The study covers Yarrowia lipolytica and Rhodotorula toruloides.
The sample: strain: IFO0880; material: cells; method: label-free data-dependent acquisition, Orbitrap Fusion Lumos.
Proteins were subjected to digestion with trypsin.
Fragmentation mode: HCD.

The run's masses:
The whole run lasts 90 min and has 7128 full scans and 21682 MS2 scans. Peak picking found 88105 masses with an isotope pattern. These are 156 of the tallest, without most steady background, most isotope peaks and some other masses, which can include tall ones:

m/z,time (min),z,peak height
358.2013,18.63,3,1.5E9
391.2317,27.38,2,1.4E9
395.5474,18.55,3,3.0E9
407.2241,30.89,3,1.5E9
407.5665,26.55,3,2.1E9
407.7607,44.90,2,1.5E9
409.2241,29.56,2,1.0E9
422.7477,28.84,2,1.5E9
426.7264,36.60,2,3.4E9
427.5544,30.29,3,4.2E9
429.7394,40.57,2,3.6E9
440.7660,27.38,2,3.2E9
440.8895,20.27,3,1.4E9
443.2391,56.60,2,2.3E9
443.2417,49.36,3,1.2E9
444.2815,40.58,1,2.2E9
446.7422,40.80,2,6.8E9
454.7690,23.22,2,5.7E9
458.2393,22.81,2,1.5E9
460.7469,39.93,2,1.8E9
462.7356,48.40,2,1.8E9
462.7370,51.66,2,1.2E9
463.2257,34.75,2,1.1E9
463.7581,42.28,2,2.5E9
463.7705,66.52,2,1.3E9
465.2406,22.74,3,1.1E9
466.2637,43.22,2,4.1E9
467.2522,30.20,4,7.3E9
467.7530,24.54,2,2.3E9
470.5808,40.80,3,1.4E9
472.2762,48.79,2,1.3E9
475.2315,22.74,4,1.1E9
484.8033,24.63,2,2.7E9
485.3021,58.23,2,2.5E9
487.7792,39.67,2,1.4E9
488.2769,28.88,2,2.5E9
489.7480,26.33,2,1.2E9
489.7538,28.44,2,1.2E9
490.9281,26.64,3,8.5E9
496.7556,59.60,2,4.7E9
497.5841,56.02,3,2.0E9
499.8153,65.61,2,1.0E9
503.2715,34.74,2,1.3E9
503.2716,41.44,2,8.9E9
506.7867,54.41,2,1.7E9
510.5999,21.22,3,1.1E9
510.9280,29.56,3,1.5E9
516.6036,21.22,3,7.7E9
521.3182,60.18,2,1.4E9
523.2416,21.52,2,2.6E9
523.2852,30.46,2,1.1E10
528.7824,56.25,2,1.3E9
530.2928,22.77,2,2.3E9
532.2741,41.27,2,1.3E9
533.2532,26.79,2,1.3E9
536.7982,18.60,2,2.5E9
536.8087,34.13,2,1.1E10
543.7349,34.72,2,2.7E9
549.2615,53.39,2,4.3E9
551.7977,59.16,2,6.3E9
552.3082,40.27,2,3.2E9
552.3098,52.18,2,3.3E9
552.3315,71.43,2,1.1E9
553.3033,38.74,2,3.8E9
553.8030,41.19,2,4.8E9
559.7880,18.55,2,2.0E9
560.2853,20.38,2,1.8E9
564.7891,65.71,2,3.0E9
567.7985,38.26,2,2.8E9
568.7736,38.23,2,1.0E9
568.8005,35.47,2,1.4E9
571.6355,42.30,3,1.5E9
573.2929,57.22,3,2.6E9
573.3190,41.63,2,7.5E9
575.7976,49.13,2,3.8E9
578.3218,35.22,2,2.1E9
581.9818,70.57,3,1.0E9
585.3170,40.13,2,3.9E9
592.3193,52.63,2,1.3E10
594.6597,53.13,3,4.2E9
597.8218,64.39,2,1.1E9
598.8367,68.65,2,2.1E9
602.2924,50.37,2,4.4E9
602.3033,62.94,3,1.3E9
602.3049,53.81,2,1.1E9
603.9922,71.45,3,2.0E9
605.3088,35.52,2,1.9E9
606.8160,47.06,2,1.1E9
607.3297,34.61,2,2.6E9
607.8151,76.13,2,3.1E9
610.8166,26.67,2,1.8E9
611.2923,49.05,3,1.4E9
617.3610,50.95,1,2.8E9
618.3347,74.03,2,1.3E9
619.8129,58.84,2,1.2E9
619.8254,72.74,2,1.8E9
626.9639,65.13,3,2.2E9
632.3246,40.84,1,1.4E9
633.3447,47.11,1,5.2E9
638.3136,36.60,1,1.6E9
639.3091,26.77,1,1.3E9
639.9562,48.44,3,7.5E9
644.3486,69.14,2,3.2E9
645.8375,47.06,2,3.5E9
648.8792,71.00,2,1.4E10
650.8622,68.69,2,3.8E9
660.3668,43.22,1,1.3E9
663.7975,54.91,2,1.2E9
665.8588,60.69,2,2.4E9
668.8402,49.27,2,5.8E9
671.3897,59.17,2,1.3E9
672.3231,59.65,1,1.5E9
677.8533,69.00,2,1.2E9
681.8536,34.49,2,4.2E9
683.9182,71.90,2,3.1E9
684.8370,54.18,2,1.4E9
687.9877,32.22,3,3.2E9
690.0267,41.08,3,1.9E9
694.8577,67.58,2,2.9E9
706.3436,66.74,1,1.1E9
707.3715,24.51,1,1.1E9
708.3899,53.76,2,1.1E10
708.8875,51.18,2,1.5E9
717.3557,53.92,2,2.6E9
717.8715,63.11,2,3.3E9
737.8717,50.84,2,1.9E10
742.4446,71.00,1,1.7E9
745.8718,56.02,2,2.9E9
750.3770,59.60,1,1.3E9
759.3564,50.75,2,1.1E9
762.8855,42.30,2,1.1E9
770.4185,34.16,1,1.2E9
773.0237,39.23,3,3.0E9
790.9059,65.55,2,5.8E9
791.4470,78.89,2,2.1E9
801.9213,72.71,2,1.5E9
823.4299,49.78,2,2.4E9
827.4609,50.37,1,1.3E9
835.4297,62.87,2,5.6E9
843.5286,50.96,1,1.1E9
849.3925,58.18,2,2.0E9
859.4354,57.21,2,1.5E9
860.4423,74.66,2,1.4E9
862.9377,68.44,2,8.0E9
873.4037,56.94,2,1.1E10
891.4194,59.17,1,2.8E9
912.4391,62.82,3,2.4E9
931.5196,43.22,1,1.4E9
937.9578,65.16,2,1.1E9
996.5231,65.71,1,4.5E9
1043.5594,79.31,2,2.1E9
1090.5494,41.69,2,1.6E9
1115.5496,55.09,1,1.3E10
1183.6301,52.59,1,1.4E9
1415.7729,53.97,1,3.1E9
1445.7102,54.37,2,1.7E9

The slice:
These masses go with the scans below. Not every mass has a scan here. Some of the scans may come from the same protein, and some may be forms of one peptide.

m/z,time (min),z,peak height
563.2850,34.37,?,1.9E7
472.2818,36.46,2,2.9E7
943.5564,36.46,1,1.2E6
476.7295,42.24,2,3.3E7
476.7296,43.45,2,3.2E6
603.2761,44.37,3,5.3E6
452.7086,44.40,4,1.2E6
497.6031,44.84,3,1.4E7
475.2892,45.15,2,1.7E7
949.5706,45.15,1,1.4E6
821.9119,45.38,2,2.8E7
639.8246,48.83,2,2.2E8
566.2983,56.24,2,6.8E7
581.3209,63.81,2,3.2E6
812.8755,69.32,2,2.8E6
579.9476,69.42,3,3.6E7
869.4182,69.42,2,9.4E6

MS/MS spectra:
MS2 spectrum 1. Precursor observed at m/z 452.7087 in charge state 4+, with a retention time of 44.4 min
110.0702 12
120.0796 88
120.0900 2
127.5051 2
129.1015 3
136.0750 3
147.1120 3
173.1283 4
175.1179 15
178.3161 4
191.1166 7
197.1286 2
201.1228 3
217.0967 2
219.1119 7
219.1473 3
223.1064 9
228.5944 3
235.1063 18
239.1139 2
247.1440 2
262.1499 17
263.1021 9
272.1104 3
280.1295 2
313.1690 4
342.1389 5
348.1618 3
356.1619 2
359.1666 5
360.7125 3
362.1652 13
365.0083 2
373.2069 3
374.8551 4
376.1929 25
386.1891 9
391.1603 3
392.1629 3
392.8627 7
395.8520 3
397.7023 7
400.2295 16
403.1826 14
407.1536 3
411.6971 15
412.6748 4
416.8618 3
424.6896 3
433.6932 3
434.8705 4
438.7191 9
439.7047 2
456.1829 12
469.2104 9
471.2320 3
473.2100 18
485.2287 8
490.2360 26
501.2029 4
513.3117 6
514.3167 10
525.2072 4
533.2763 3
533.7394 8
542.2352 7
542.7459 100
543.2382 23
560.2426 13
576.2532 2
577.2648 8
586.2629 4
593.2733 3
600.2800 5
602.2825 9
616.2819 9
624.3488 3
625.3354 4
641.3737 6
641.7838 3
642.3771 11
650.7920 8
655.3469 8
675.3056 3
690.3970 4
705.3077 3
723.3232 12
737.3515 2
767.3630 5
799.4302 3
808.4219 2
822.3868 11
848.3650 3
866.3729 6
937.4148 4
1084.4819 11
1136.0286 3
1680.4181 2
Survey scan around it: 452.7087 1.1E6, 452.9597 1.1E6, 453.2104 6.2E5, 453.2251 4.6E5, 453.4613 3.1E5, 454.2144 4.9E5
Marked peaks: 175.1179: y1 +R | 262.1499: y2 +S | 376.1929: y3 +N | 490.2360: y4 +N | 577.2648: y5 +S | 219.1119: b2 +FA | 348.1618: b3 +E | 586.2629: b5 +HT | 723.3232: b6 +H | 362.1652: b6++ | 822.3868: b7 +V | 411.6971: b7++ | 485.2287: b8++ +F | 1084.4819: b9 +D | 542.7459: b9++ | 616.2819: b10++ +F | 359.1666: y3-NH3 | 473.2100: y4-NH3 | 560.2426: y5-NH3 | 280.1295: y5-H2O++ | 705.3077: b6-H2O | 533.7394: b9-H2O++ | 650.7920: b11-H2O++ | 191.1166: a2 | 217.0967: FS-H2O internal | 219.1473: VF-CO internal | 235.1063: FS internal | 239.1139: HT internal | 247.1440: VF internal | 263.1021: FD internal | 110.0702: immonium H | 120.0796: immonium F
Best match: FAEHTHVFDFSNNSR (prob. 99%)
From: BY PROTMAP: gi|472587423|gb|EMS24922.1| protein bcp1 [Rhodosporidium toruloides NP11] gi|647401355|emb|CDR47529.1| RHTO0S14e04918g1_1 [Rhodosporidium toruloides] (FGENESH: predicted gene_2.700, A0A0K3CAV2)

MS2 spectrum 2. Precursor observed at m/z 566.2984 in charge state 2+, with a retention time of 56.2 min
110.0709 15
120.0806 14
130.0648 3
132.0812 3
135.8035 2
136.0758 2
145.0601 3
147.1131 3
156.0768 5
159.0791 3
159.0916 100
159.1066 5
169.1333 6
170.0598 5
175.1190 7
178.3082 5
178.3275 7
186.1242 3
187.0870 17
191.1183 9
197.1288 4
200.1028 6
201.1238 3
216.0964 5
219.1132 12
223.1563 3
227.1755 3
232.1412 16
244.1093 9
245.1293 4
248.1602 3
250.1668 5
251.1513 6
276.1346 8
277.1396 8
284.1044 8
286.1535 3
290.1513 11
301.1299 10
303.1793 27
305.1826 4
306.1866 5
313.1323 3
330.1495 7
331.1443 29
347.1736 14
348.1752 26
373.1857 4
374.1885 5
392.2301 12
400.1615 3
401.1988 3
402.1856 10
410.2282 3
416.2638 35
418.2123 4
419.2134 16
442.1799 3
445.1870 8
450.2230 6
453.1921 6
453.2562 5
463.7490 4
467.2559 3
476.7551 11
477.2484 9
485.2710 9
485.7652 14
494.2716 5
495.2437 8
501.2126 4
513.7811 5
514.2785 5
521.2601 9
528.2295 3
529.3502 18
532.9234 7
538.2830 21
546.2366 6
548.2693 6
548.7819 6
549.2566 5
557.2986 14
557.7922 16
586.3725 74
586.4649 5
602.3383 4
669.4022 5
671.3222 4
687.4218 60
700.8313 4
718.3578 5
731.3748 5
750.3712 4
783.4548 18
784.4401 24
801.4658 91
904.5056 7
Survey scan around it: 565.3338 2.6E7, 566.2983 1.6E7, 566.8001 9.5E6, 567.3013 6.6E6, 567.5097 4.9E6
Marked peaks: 175.1190: y1 +R | 232.1412: y2 +G | 303.1793: y3 +A | 416.2638: y4 +L | 529.3502: y5 +L | 586.3725: y6 +G | 687.4218: y7 +T | 801.4658: y8 +N | 494.2716: y9++ +W | 145.0601: b2 +SG | 331.1443: b3 +W | 445.1870: b4 +N | 546.2366: b5 +T | 286.1535: y3-NH3 | 669.4022: y7-H2O | 783.4548: y8-H2O | 784.4401: y8-NH3 | 392.2301: y8-H2O++ | 485.2710: y9-H2O++ | 485.7652: y9-NH3++ | 513.7811: y10-H2O++ | 514.2785: y10-NH3++ | 313.1323: b3-H2O | 528.2295: b5-H2O | 557.2986: p-H2O++ | 557.7922: p-NH3++ | 159.0791: TG internal | 227.1755: LL internal | 244.1093: GW internal | 301.1299: WN internal | 159.0916: immonium W
Best match: SGWNTGLLAGR (prob. 99%)
From: DNA polymerase (FGENESH: predicted gene_1.226, A0A0K3C7E2)

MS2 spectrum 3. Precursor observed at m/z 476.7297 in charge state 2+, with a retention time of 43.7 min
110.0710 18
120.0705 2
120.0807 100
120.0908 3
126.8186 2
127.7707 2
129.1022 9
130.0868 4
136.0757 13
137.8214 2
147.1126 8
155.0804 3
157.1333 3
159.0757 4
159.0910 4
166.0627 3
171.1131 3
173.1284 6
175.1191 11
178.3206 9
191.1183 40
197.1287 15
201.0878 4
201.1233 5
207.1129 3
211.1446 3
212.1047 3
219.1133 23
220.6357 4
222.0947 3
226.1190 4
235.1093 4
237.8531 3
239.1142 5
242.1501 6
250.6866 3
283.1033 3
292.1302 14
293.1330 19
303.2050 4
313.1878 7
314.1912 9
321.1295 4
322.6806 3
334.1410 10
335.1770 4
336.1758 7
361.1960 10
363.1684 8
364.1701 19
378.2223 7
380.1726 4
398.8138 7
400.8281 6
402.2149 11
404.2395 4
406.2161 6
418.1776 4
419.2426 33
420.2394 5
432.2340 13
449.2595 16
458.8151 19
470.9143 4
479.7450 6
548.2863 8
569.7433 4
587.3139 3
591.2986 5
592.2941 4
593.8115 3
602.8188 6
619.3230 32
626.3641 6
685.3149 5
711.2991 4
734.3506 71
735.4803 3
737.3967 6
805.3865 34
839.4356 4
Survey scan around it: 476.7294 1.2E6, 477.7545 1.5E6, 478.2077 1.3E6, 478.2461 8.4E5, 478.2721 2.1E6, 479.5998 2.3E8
Marked peaks: 175.1191: y1 +R | 419.2426: y3 +PF | 548.2863: y4 +E | 619.3230: y5 +A | 734.3506: y6 +D | 805.3865: y7 +A | 219.1133: b2 +FA | 334.1410: b3 +D | 402.2149: y3-NH3 | 191.1183: a2 | 201.0878: AE internal | 120.0807: immonium F
Best match: FADAEPFR (prob. 98%)
From: DNA polymerase (FGENESH: predicted gene_1.226, A0A0K3C7E2)

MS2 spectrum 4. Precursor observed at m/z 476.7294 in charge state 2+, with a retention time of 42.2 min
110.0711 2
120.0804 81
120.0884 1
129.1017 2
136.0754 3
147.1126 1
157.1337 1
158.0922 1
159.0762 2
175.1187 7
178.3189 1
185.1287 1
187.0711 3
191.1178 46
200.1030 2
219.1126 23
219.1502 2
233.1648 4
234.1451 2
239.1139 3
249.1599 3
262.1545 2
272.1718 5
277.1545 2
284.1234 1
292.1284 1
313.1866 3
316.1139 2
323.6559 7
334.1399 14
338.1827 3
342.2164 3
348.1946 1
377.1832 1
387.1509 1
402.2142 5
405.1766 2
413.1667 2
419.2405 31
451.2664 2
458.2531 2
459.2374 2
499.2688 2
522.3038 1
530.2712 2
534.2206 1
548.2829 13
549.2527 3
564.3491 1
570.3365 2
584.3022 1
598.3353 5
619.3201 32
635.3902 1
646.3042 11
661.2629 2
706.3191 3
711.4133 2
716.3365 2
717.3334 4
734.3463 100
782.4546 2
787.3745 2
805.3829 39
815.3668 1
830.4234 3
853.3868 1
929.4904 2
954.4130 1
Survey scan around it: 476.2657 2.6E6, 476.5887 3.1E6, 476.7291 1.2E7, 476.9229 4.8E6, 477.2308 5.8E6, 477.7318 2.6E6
Same precursor as scan 3, but 2 min earlier. Shared peaks include scan 3's b2, b3, y1, y3, y4, y5, y6 and y7.
Marked peaks: 175.1187: y1 +R | 419.2405: y3 +PF | 548.2829: y4 +E | 619.3201: y5 +A | 734.3463: y6 +D | 805.3829: y7 +A | 219.1126: b2 +FA | 334.1399: b3 +D | 405.1766: b4 +A | 534.2206: b5 +E | 158.0922: y1-NH3 | 402.2142: y3-NH3 | 530.2712: y4-H2O | 716.3365: y6-H2O | 787.3745: y7-H2O | 191.1178: a2 | 377.1832: a4 | 159.0762: AD-CO internal | 187.0711: AD internal | 316.1139: DAE internal | 387.1509: ADAE internal | 413.1667: DAEP internal | 120.0804: immonium F
Best match: FADAEPFR (prob. 99%)
From: DNA polymerase (FGENESH: predicted gene_1.226, A0A0K3C7E2)

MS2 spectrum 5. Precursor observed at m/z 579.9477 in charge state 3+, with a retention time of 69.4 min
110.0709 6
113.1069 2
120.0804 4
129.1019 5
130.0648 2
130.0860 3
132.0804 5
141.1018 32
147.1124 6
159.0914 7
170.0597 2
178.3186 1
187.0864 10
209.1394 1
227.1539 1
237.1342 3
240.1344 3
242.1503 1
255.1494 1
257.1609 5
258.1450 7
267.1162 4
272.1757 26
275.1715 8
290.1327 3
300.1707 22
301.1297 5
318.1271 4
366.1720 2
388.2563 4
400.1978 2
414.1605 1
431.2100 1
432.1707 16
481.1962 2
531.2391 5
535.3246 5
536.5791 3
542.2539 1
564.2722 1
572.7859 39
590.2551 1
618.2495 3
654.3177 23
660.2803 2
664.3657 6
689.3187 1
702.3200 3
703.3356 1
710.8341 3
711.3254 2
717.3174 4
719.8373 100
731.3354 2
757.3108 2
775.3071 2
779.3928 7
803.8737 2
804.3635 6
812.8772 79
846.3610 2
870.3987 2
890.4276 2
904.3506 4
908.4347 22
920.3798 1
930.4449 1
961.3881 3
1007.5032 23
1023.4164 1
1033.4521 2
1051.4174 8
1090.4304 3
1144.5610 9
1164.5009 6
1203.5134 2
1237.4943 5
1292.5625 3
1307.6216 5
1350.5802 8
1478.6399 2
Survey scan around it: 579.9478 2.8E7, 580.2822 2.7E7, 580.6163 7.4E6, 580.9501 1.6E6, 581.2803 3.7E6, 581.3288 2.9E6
Marked peaks: 147.1124: y1 +K | 275.1715: y2 +Q | 388.2563: y3 +I | 535.3246: y4 +F | 664.3657: y5 +E | 779.3928: y6 +D | 908.4347: y7 +E | 1007.5032: y8 +V | 1144.5610: y9 +H | 572.7859: y9++ | 1307.6216: y10 +Y | 654.3177: y10++ | 719.8373: y11++ +M | 812.8772: y12++ +W | 542.2539: y12+++ | 300.1707: b2 +LW | 431.2100: b3 +M | 731.3354: b5 +YH | 366.1720: b5++ | 1203.5134: b9 | 1350.5802: b10 +F | 129.1019: y1-H2O | 130.0860: y1-NH3 | 257.1609: y2-H2O | 258.1450: y2-NH3 | 890.4276: y7-H2O | 564.2722: y9-NH3++ | 710.8341: y11-H2O++ | 711.3254: y11-NH3++ | 803.8737: y12-H2O++ | 804.3635: y12-NH3++ | 272.1757: a2 | 703.3356: a5 | 209.1394: HV-CO internal | 237.1342: HV internal | 242.1503: IQ internal | 290.1327: WM-CO internal | 301.1297: YH internal | 318.1271: WM internal | 400.1978: YHV internal | 432.1707: MYH internal | 531.2391: MYHV internal | 618.2495: WMYH internal | 110.0709: immonium H | 120.0804: immonium F | 159.0914: immonium W
Best match: LWMYHVEDEFIQK (prob. 99%)
From: BY PROTMAP: gi|472587423|gb|EMS24922.1| protein bcp1 [Rhodosporidium toruloides NP11] gi|647401355|emb|CDR47529.1| RHTO0S14e04918g1_1 [Rhodosporidium toruloides] (FGENESH: predicted gene_2.700, A0A0K3CAV2)

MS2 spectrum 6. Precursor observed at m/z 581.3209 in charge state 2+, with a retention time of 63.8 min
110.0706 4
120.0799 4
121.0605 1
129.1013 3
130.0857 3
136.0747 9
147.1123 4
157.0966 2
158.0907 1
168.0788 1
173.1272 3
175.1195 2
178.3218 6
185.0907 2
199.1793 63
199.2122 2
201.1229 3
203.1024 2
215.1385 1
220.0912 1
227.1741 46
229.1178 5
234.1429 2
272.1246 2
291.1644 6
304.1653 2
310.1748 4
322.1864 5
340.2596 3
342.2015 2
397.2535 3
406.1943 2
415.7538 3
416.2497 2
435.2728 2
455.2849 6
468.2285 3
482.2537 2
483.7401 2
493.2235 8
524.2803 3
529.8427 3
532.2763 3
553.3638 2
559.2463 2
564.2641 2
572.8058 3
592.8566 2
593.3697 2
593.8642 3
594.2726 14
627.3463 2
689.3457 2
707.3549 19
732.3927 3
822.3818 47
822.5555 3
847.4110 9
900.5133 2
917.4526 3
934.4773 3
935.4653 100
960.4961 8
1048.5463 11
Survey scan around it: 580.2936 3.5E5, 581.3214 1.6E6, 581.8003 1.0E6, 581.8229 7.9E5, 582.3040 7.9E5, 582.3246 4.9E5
Marked peaks: 147.1123: y1 +K | 234.1429: y2 +S | 291.1644: y3 +G | 406.1943: y4 +D | 493.2235: y5 +S | 594.2726: y6 +T | 707.3549: y7 +L | 822.3818: y8 +D | 935.4653: y9 +L | 468.2285: y9++ | 1048.5463: y10 +L | 227.1741: b2 +LL | 340.2596: b3 +L | 455.2849: b4 +D | 129.1013: y1-H2O | 130.0857: y1-NH3 | 689.3457: y7-H2O | 917.4526: y9-H2O | 199.1793: a2 | 572.8058: p-NH3++ | 201.1229: LD-CO internal | 215.1385: LT internal | 229.1178: LD internal | 342.2015: LLD internal
Best match: LLLDLTSDGSK (prob. 99%)
From: DNA polymerase (FGENESH: predicted gene_1.226, A0A0K3C7E2)

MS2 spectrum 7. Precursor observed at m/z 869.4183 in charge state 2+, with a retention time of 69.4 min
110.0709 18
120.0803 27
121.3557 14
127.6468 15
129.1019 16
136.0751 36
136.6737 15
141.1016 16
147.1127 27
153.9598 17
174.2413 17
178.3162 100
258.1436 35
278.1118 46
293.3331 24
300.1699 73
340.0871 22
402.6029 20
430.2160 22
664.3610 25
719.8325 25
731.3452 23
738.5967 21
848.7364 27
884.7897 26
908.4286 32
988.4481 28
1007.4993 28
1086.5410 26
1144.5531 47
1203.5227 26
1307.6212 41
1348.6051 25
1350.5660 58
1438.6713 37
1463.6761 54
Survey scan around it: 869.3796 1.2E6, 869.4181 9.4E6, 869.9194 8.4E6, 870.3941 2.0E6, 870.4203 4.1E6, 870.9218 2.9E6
Same neutral mass as scan 5, in a different charge state and at about the same time. Shared peaks include that scan's b10, y1, y5, y7, y8, y9, y10 and y11++.
Marked peaks: 147.1127: y1 +K | 664.3610: y5 | 908.4286: y7 +ED | 1007.4993: y8 +V | 1144.5531: y9 +H | 1307.6212: y10 +Y | 1438.6713: y11 +M | 719.8325: y11++ | 300.1699: b2 +LW | 731.3452: b5 +MYH | 1203.5227: b9 | 1350.5660: b10 +F | 1463.6761: b11 +I | 129.1019: y1-H2O | 258.1436: y2-NH3 | 110.0709: immonium H | 120.0803: immonium F | 136.0751: immonium Y
Best match: LWMYHVEDEFIQK (prob. 99%)
From: BY PROTMAP: gi|472587423|gb|EMS24922.1| protein bcp1 [Rhodosporidium toruloides NP11] gi|647401355|emb|CDR47529.1| RHTO0S14e04918g1_1 [Rhodosporidium toruloides] (FGENESH: predicted gene_2.700, A0A0K3CAV2)

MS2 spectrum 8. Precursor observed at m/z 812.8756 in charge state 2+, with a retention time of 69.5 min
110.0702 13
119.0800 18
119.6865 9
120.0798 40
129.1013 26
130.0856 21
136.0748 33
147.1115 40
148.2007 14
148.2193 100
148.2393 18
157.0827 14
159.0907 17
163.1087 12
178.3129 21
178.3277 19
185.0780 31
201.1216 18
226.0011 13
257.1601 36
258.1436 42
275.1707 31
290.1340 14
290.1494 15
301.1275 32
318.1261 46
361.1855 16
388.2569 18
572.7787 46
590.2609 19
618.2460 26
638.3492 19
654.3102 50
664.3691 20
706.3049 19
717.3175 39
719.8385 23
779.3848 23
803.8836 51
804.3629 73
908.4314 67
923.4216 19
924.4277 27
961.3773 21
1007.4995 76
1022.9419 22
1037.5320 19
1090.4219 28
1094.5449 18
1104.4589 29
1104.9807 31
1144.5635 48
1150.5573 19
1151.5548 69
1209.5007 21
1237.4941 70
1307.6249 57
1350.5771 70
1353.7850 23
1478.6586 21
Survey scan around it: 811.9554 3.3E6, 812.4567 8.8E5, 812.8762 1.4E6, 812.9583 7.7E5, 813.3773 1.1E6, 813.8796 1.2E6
Against scan 5, this peptide measures about 113.08 Da lighter. Recurring here: that scan's y6, y7, y8, y9, y9++, y10, y10++ and y11++. Shifted by that mass: that scan's b3 to 318.1261 (b2 here), b5 to 618.2460 (b4 here), b9 to 1090.4219 (b8 here), b10 to 1237.4941 (b9 here).
Marked peaks: 147.1115: y1 +K | 275.1707: y2 +Q | 388.2569: y3 +I | 664.3691: y5 +EF | 779.3848: y6 +D | 908.4314: y7 +E | 1007.4995: y8 +V | 1144.5635: y9 +H | 572.7787: y9++ | 1307.6249: y10 +Y | 654.3102: y10++ | 719.8385: y11++ +M | 318.1261: b2 +WM | 618.2460: b4 +YH | 717.3175: b5 +V | 961.3773: b7 +ED | 1090.4219: b8 +E | 1237.4941: b9 +F | 1350.5771: b10 +I | 1478.6586: b11 +Q | 129.1013: y1-H2O | 130.0856: y1-NH3 | 257.1601: y2-H2O | 258.1436: y2-NH3 | 290.1340: a2 | 1209.5007: a9 | 803.8836: p-H2O++ | 804.3629: p-NH3++ | 301.1275: YH internal | 110.0702: immonium H | 120.0798: immonium F | 136.0748: immonium Y | 159.0907: immonium W
Best match: WMYHVEDEFIQK (prob. 99%)
From: BY PROTMAP: gi|472587423|gb|EMS24922.1| protein bcp1 [Rhodosporidium toruloides NP11] gi|647401355|emb|CDR47529.1| RHTO0S14e04918g1_1 [Rhodosporidium toruloides] (FGENESH: predicted gene_2.700, A0A0K3CAV2)

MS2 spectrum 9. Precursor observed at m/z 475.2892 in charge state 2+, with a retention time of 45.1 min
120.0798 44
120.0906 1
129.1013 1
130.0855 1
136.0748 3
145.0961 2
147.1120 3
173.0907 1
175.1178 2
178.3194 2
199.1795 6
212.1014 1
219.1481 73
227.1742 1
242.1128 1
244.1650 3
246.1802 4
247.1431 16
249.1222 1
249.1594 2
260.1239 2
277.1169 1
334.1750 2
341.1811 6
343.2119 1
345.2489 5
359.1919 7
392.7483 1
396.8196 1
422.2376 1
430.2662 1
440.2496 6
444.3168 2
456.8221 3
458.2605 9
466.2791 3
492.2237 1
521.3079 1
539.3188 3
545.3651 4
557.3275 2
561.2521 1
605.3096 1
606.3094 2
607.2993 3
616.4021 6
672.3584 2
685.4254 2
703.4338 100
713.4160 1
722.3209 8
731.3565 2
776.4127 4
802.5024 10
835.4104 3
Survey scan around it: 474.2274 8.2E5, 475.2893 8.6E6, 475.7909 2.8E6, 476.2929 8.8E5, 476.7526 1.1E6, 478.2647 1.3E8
Marked peaks: 147.1120: y1 +K | 246.1802: y2 +V | 345.2489: y3 +V | 444.3168: y4 +V | 545.3651: y5 +T | 616.4021: y6 +A | 703.4338: y7 +S | 802.5024: y8 +V | 247.1431: b2 +FV | 334.1750: b3 +S | 129.1013: y1-H2O | 130.0855: y1-NH3 | 685.4254: y7-H2O | 343.2119: y7-H2O++ | 392.7483: y8-H2O++ | 219.1481: a2 | 466.2791: p-H2O++ | 145.0961: AT-CO internal | 173.0907: AT internal | 242.1128: SAT-H2O internal | 260.1239: SAT internal | 359.1919: VSAT internal | 120.0798: immonium F
Best match: FVSATVVVK (prob. 99%)
From: DNA polymerase (FGENESH: predicted gene_1.226, A0A0K3C7E2)

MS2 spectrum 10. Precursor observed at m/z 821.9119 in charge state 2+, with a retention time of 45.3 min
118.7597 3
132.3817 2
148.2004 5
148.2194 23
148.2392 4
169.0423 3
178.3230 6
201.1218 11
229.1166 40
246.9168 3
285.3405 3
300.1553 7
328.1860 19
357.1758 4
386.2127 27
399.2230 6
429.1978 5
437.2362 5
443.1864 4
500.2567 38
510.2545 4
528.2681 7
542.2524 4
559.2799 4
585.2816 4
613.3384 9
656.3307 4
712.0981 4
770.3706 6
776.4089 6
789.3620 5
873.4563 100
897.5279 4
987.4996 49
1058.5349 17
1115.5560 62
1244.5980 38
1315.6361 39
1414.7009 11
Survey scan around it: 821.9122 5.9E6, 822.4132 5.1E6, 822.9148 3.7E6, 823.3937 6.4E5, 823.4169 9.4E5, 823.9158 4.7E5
Marked peaks: 386.2127: y3 +PNR | 500.2567: y4 +N | 613.3384: y5 +I | 776.4089: y6 +Y | 873.4563: y7 +P | 437.2362: y7++ | 987.4996: y8 +N | 1058.5349: y9 +A | 1115.5560: y10 +G | 1244.5980: y11 +E | 1315.6361: y12 +A | 1414.7009: y13 +V | 229.1166: b2 +VE | 328.1860: b3 +V | 399.2230: b4 +A | 528.2681: b5 +E | 585.2816: b6 +G | 656.3307: b7 +A | 770.3706: b8 +N | 510.2545: b5-H2O | 201.1218: a2 | 300.1553: EVA internal | 357.1758: VAEG internal | 429.1978: EVAE internal
Best match: VEVAEGANPYINPNR (prob. 99%)
From: DNA polymerase (FGENESH: predicted gene_1.226, A0A0K3C7E2)

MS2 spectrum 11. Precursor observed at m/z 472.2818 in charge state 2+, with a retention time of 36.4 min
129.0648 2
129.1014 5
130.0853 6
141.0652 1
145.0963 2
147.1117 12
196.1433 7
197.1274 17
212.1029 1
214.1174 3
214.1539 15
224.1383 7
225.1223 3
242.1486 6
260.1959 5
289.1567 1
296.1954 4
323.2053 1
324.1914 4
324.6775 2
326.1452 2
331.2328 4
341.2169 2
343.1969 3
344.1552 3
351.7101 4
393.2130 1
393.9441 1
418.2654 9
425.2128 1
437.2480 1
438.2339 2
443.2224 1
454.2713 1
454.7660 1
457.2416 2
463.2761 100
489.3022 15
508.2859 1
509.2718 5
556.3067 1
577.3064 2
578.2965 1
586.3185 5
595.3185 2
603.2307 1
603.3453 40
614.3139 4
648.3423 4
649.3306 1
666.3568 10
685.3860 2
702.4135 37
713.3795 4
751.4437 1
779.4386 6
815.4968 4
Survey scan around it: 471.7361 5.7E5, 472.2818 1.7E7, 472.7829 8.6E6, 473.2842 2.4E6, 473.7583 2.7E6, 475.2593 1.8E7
Marked peaks: 147.1117: y1 +K | 260.1959: y2 +I | 331.2328: y3 +A | 418.2654: y4 +S | 489.3022: y5 +A | 603.3453: y6 +N | 702.4135: y7 +V | 351.7101: y7++ | 815.4968: y8 +L | 242.1486: b2 +QL | 341.2169: b3 +V | 129.1014: y1-H2O | 130.0853: y1-NH3 | 586.3185: y6-NH3 | 685.3860: y7-NH3 | 343.1969: y7-NH3++ | 224.1383: b2-H2O | 225.1223: b2-NH3 | 323.2053: b3-H2O | 324.1914: b3-NH3 | 437.2480: b4-H2O | 438.2339: b4-NH3 | 508.2859: b5-H2O | 509.2718: b5-NH3 | 595.3185: b6-H2O | 666.3568: b7-H2O | 779.4386: b8-H2O | 214.1539: a2 | 463.2761: p-H2O++ | 214.1174: VN internal | 344.1552: NASA internal
Best match: QLVNASAIK (prob. 99%)
From: DNA polymerase (FGENESH: predicted gene_1.226, A0A0K3C7E2)

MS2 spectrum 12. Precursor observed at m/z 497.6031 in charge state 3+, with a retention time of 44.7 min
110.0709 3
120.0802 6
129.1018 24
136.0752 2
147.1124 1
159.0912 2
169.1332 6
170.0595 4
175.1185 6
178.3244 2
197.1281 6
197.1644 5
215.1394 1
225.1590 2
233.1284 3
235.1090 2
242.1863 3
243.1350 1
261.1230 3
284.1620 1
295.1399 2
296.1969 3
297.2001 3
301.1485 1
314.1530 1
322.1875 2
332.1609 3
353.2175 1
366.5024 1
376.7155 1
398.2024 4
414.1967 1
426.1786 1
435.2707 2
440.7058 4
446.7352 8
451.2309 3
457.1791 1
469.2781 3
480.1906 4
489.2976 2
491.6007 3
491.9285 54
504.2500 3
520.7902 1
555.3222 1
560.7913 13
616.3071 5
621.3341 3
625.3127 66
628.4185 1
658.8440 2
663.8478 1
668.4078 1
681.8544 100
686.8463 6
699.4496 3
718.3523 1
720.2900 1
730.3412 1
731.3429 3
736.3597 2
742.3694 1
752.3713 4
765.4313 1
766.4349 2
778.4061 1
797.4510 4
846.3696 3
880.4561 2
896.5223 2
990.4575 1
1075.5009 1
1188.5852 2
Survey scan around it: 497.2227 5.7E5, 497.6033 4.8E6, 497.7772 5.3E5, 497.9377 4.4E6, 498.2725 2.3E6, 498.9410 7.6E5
Marked peaks: 175.1185: y1 +R | 451.2309: y3 +FE | 621.3341: y5 +AV | 736.3597: y6 +D | 446.7352: y7++ +R | 504.2500: y8++ +D | 560.7913: y9++ +I | 625.3127: y10++ +E | 681.8544: y11++ +L | 242.1863: b2 +KL | 520.7902: b9++ | 658.8440: b11++ +FE | 718.3523: y6-H2O | 990.4575: y8-NH3 | 616.3071: y10-H2O++ | 225.1590: b2-NH3 | 353.2175: b3-H2O | 491.6007: p-H2O+++ | 491.9285: p-NH3+++ | 215.1394: LE-CO internal | 243.1350: LE internal | 120.0802: immonium F
Best match: KLEIDRDAVFER (prob. 99%)
From: DNA polymerase (FGENESH: predicted gene_1.226, A0A0K3C7E2)

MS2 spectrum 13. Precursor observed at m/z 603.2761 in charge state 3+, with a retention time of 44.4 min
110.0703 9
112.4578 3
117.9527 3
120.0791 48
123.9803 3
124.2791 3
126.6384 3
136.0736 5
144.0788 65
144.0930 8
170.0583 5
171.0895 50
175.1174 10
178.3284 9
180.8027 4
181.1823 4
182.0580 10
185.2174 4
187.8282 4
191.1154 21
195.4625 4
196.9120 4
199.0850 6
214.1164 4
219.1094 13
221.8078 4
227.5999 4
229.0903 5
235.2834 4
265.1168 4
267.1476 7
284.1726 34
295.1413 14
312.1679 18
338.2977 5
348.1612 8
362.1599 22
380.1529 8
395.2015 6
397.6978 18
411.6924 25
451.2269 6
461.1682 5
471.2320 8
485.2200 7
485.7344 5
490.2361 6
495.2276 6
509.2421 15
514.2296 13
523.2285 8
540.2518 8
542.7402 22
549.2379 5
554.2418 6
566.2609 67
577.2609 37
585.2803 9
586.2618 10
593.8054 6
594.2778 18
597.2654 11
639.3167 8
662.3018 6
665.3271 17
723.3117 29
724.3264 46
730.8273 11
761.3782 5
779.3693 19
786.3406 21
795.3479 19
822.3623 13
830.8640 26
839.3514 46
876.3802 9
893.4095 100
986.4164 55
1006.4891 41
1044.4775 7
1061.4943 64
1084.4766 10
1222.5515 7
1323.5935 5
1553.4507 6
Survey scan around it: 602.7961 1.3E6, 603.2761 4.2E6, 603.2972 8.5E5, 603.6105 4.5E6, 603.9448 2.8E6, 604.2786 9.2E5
Same neutral mass as scan 1, at another charge and at about the same time. Recurring here: that scan's b6, b6++, b7++, b9, b9++, y1, y4 and y5.
Marked peaks: 175.1174: y1 +R | 490.2361: y4 +NNS | 577.2609: y5 +S | 724.3264: y6 +F | 839.3514: y7 +D | 986.4164: y8 +F | 1222.5515: y10 +HV | 1323.5935: y11 +T | 662.3018: y11++ | 730.8273: y12++ +H | 795.3479: y13++ +E | 830.8640: y14++ +A | 219.1094: b2 +FA | 485.2200: b4 +EH | 586.2618: b5 +T | 723.3117: b6 +H | 362.1599: b6++ | 411.6924: b7++ +V | 1084.4766: b9 +FD | 542.7402: b9++ | 786.3406: y13-H2O++ | 822.3623: y14-NH3++ | 191.1154: a2 | 597.2654: p-H2O+++ | 229.0903: NN internal | 110.0703: immonium H | 120.0791: immonium F
Best match: FAEHTHVFDFSNNSR (prob. 99%)
From: BY PROTMAP: gi|472587423|gb|EMS24922.1| protein bcp1 [Rhodosporidium toruloides NP11] gi|647401355|emb|CDR47529.1| RHTO0S14e04918g1_1 [Rhodosporidium toruloides] (FGENESH: predicted gene_2.700, A0A0K3CAV2)

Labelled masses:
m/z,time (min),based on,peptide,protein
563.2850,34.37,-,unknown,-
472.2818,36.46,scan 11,QLVNASAIK,DNA polymerase (A0A0K3C7E2)
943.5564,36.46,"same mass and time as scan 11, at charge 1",QLVNASAIK,DNA polymerase (A0A0K3C7E2)
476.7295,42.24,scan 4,FADAEPFR,DNA polymerase (A0A0K3C7E2)
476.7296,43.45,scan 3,FADAEPFR,DNA polymerase (A0A0K3C7E2)
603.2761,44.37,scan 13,FAEHTHVFDFSNNSR,BY PROTMAP: gi|472587423|gb|EMS24922.1| protein bcp1 [Rhodosporidium toruloides NP11] gi|647401355|emb|CDR47529.1| RHTO0S14e04918g1_1 [Rhodosporidium toruloides] (A0A0K3CAV2)
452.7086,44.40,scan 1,FAEHTHVFDFSNNSR,BY PROTMAP: gi|472587423|gb|EMS24922.1| protein bcp1 [Rhodosporidium toruloides NP11] gi|647401355|emb|CDR47529.1| RHTO0S14e04918g1_1 [Rhodosporidium toruloides] (A0A0K3CAV2)
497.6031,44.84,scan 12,KLEIDRDAVFER,DNA polymerase (A0A0K3C7E2)
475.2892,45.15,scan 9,FVSATVVVK,DNA polymerase (A0A0K3C7E2)
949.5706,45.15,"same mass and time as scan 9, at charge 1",FVSATVVVK,DNA polymerase (A0A0K3C7E2)
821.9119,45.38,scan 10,VEVAEGANPYINPNR,DNA polymerase (A0A0K3C7E2)
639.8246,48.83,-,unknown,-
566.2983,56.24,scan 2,SGWNTGLLAGR,DNA polymerase (A0A0K3C7E2)
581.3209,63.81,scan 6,LLLDLTSDGSK,DNA polymerase (A0A0K3C7E2)
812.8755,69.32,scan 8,WMYHVEDEFIQK,BY PROTMAP: gi|472587423|gb|EMS24922.1| protein bcp1 [Rhodosporidium toruloides NP11] gi|647401355|emb|CDR47529.1| RHTO0S14e04918g1_1 [Rhodosporidium toruloides] (A0A0K3CAV2)
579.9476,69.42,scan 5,LWMYHVEDEFIQK,BY PROTMAP: gi|472587423|gb|EMS24922.1| protein bcp1 [Rhodosporidium toruloides NP11] gi|647401355|emb|CDR47529.1| RHTO0S14e04918g1_1 [Rhodosporidium toruloides] (A0A0K3CAV2)
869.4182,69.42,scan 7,LWMYHVEDEFIQK,BY PROTMAP: gi|472587423|gb|EMS24922.1| protein bcp1 [Rhodosporidium toruloides NP11] gi|647401355|emb|CDR47529.1| RHTO0S14e04918g1_1 [Rhodosporidium toruloides] (A0A0K3CAV2)

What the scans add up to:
- Scans 1, 5, 7, 8 and 13: 3 peptides of BY PROTMAP: gi|472587423|gb|EMS24922.1| protein bcp1 [Rhodosporidium toruloides NP11] gi|647401355|emb|CDR47529.1| RHTO0S14e04918g1_1 [Rhodosporidium toruloides] (FGENESH: predicted gene_2.700, A0A0K3CAV2). These scans cover residues 274-301 of its 341 residues.
- Scans 2, 3, 4, 6, 9, 10, 11 and 12: 7 peptides of DNA polymerase (FGENESH: predicted gene_1.226, A0A0K3C7E2). These scans cover residues 118-132, 304-312, 444-452, 770-791, 1133-1144 and 1374-1381 of its 1555 residues.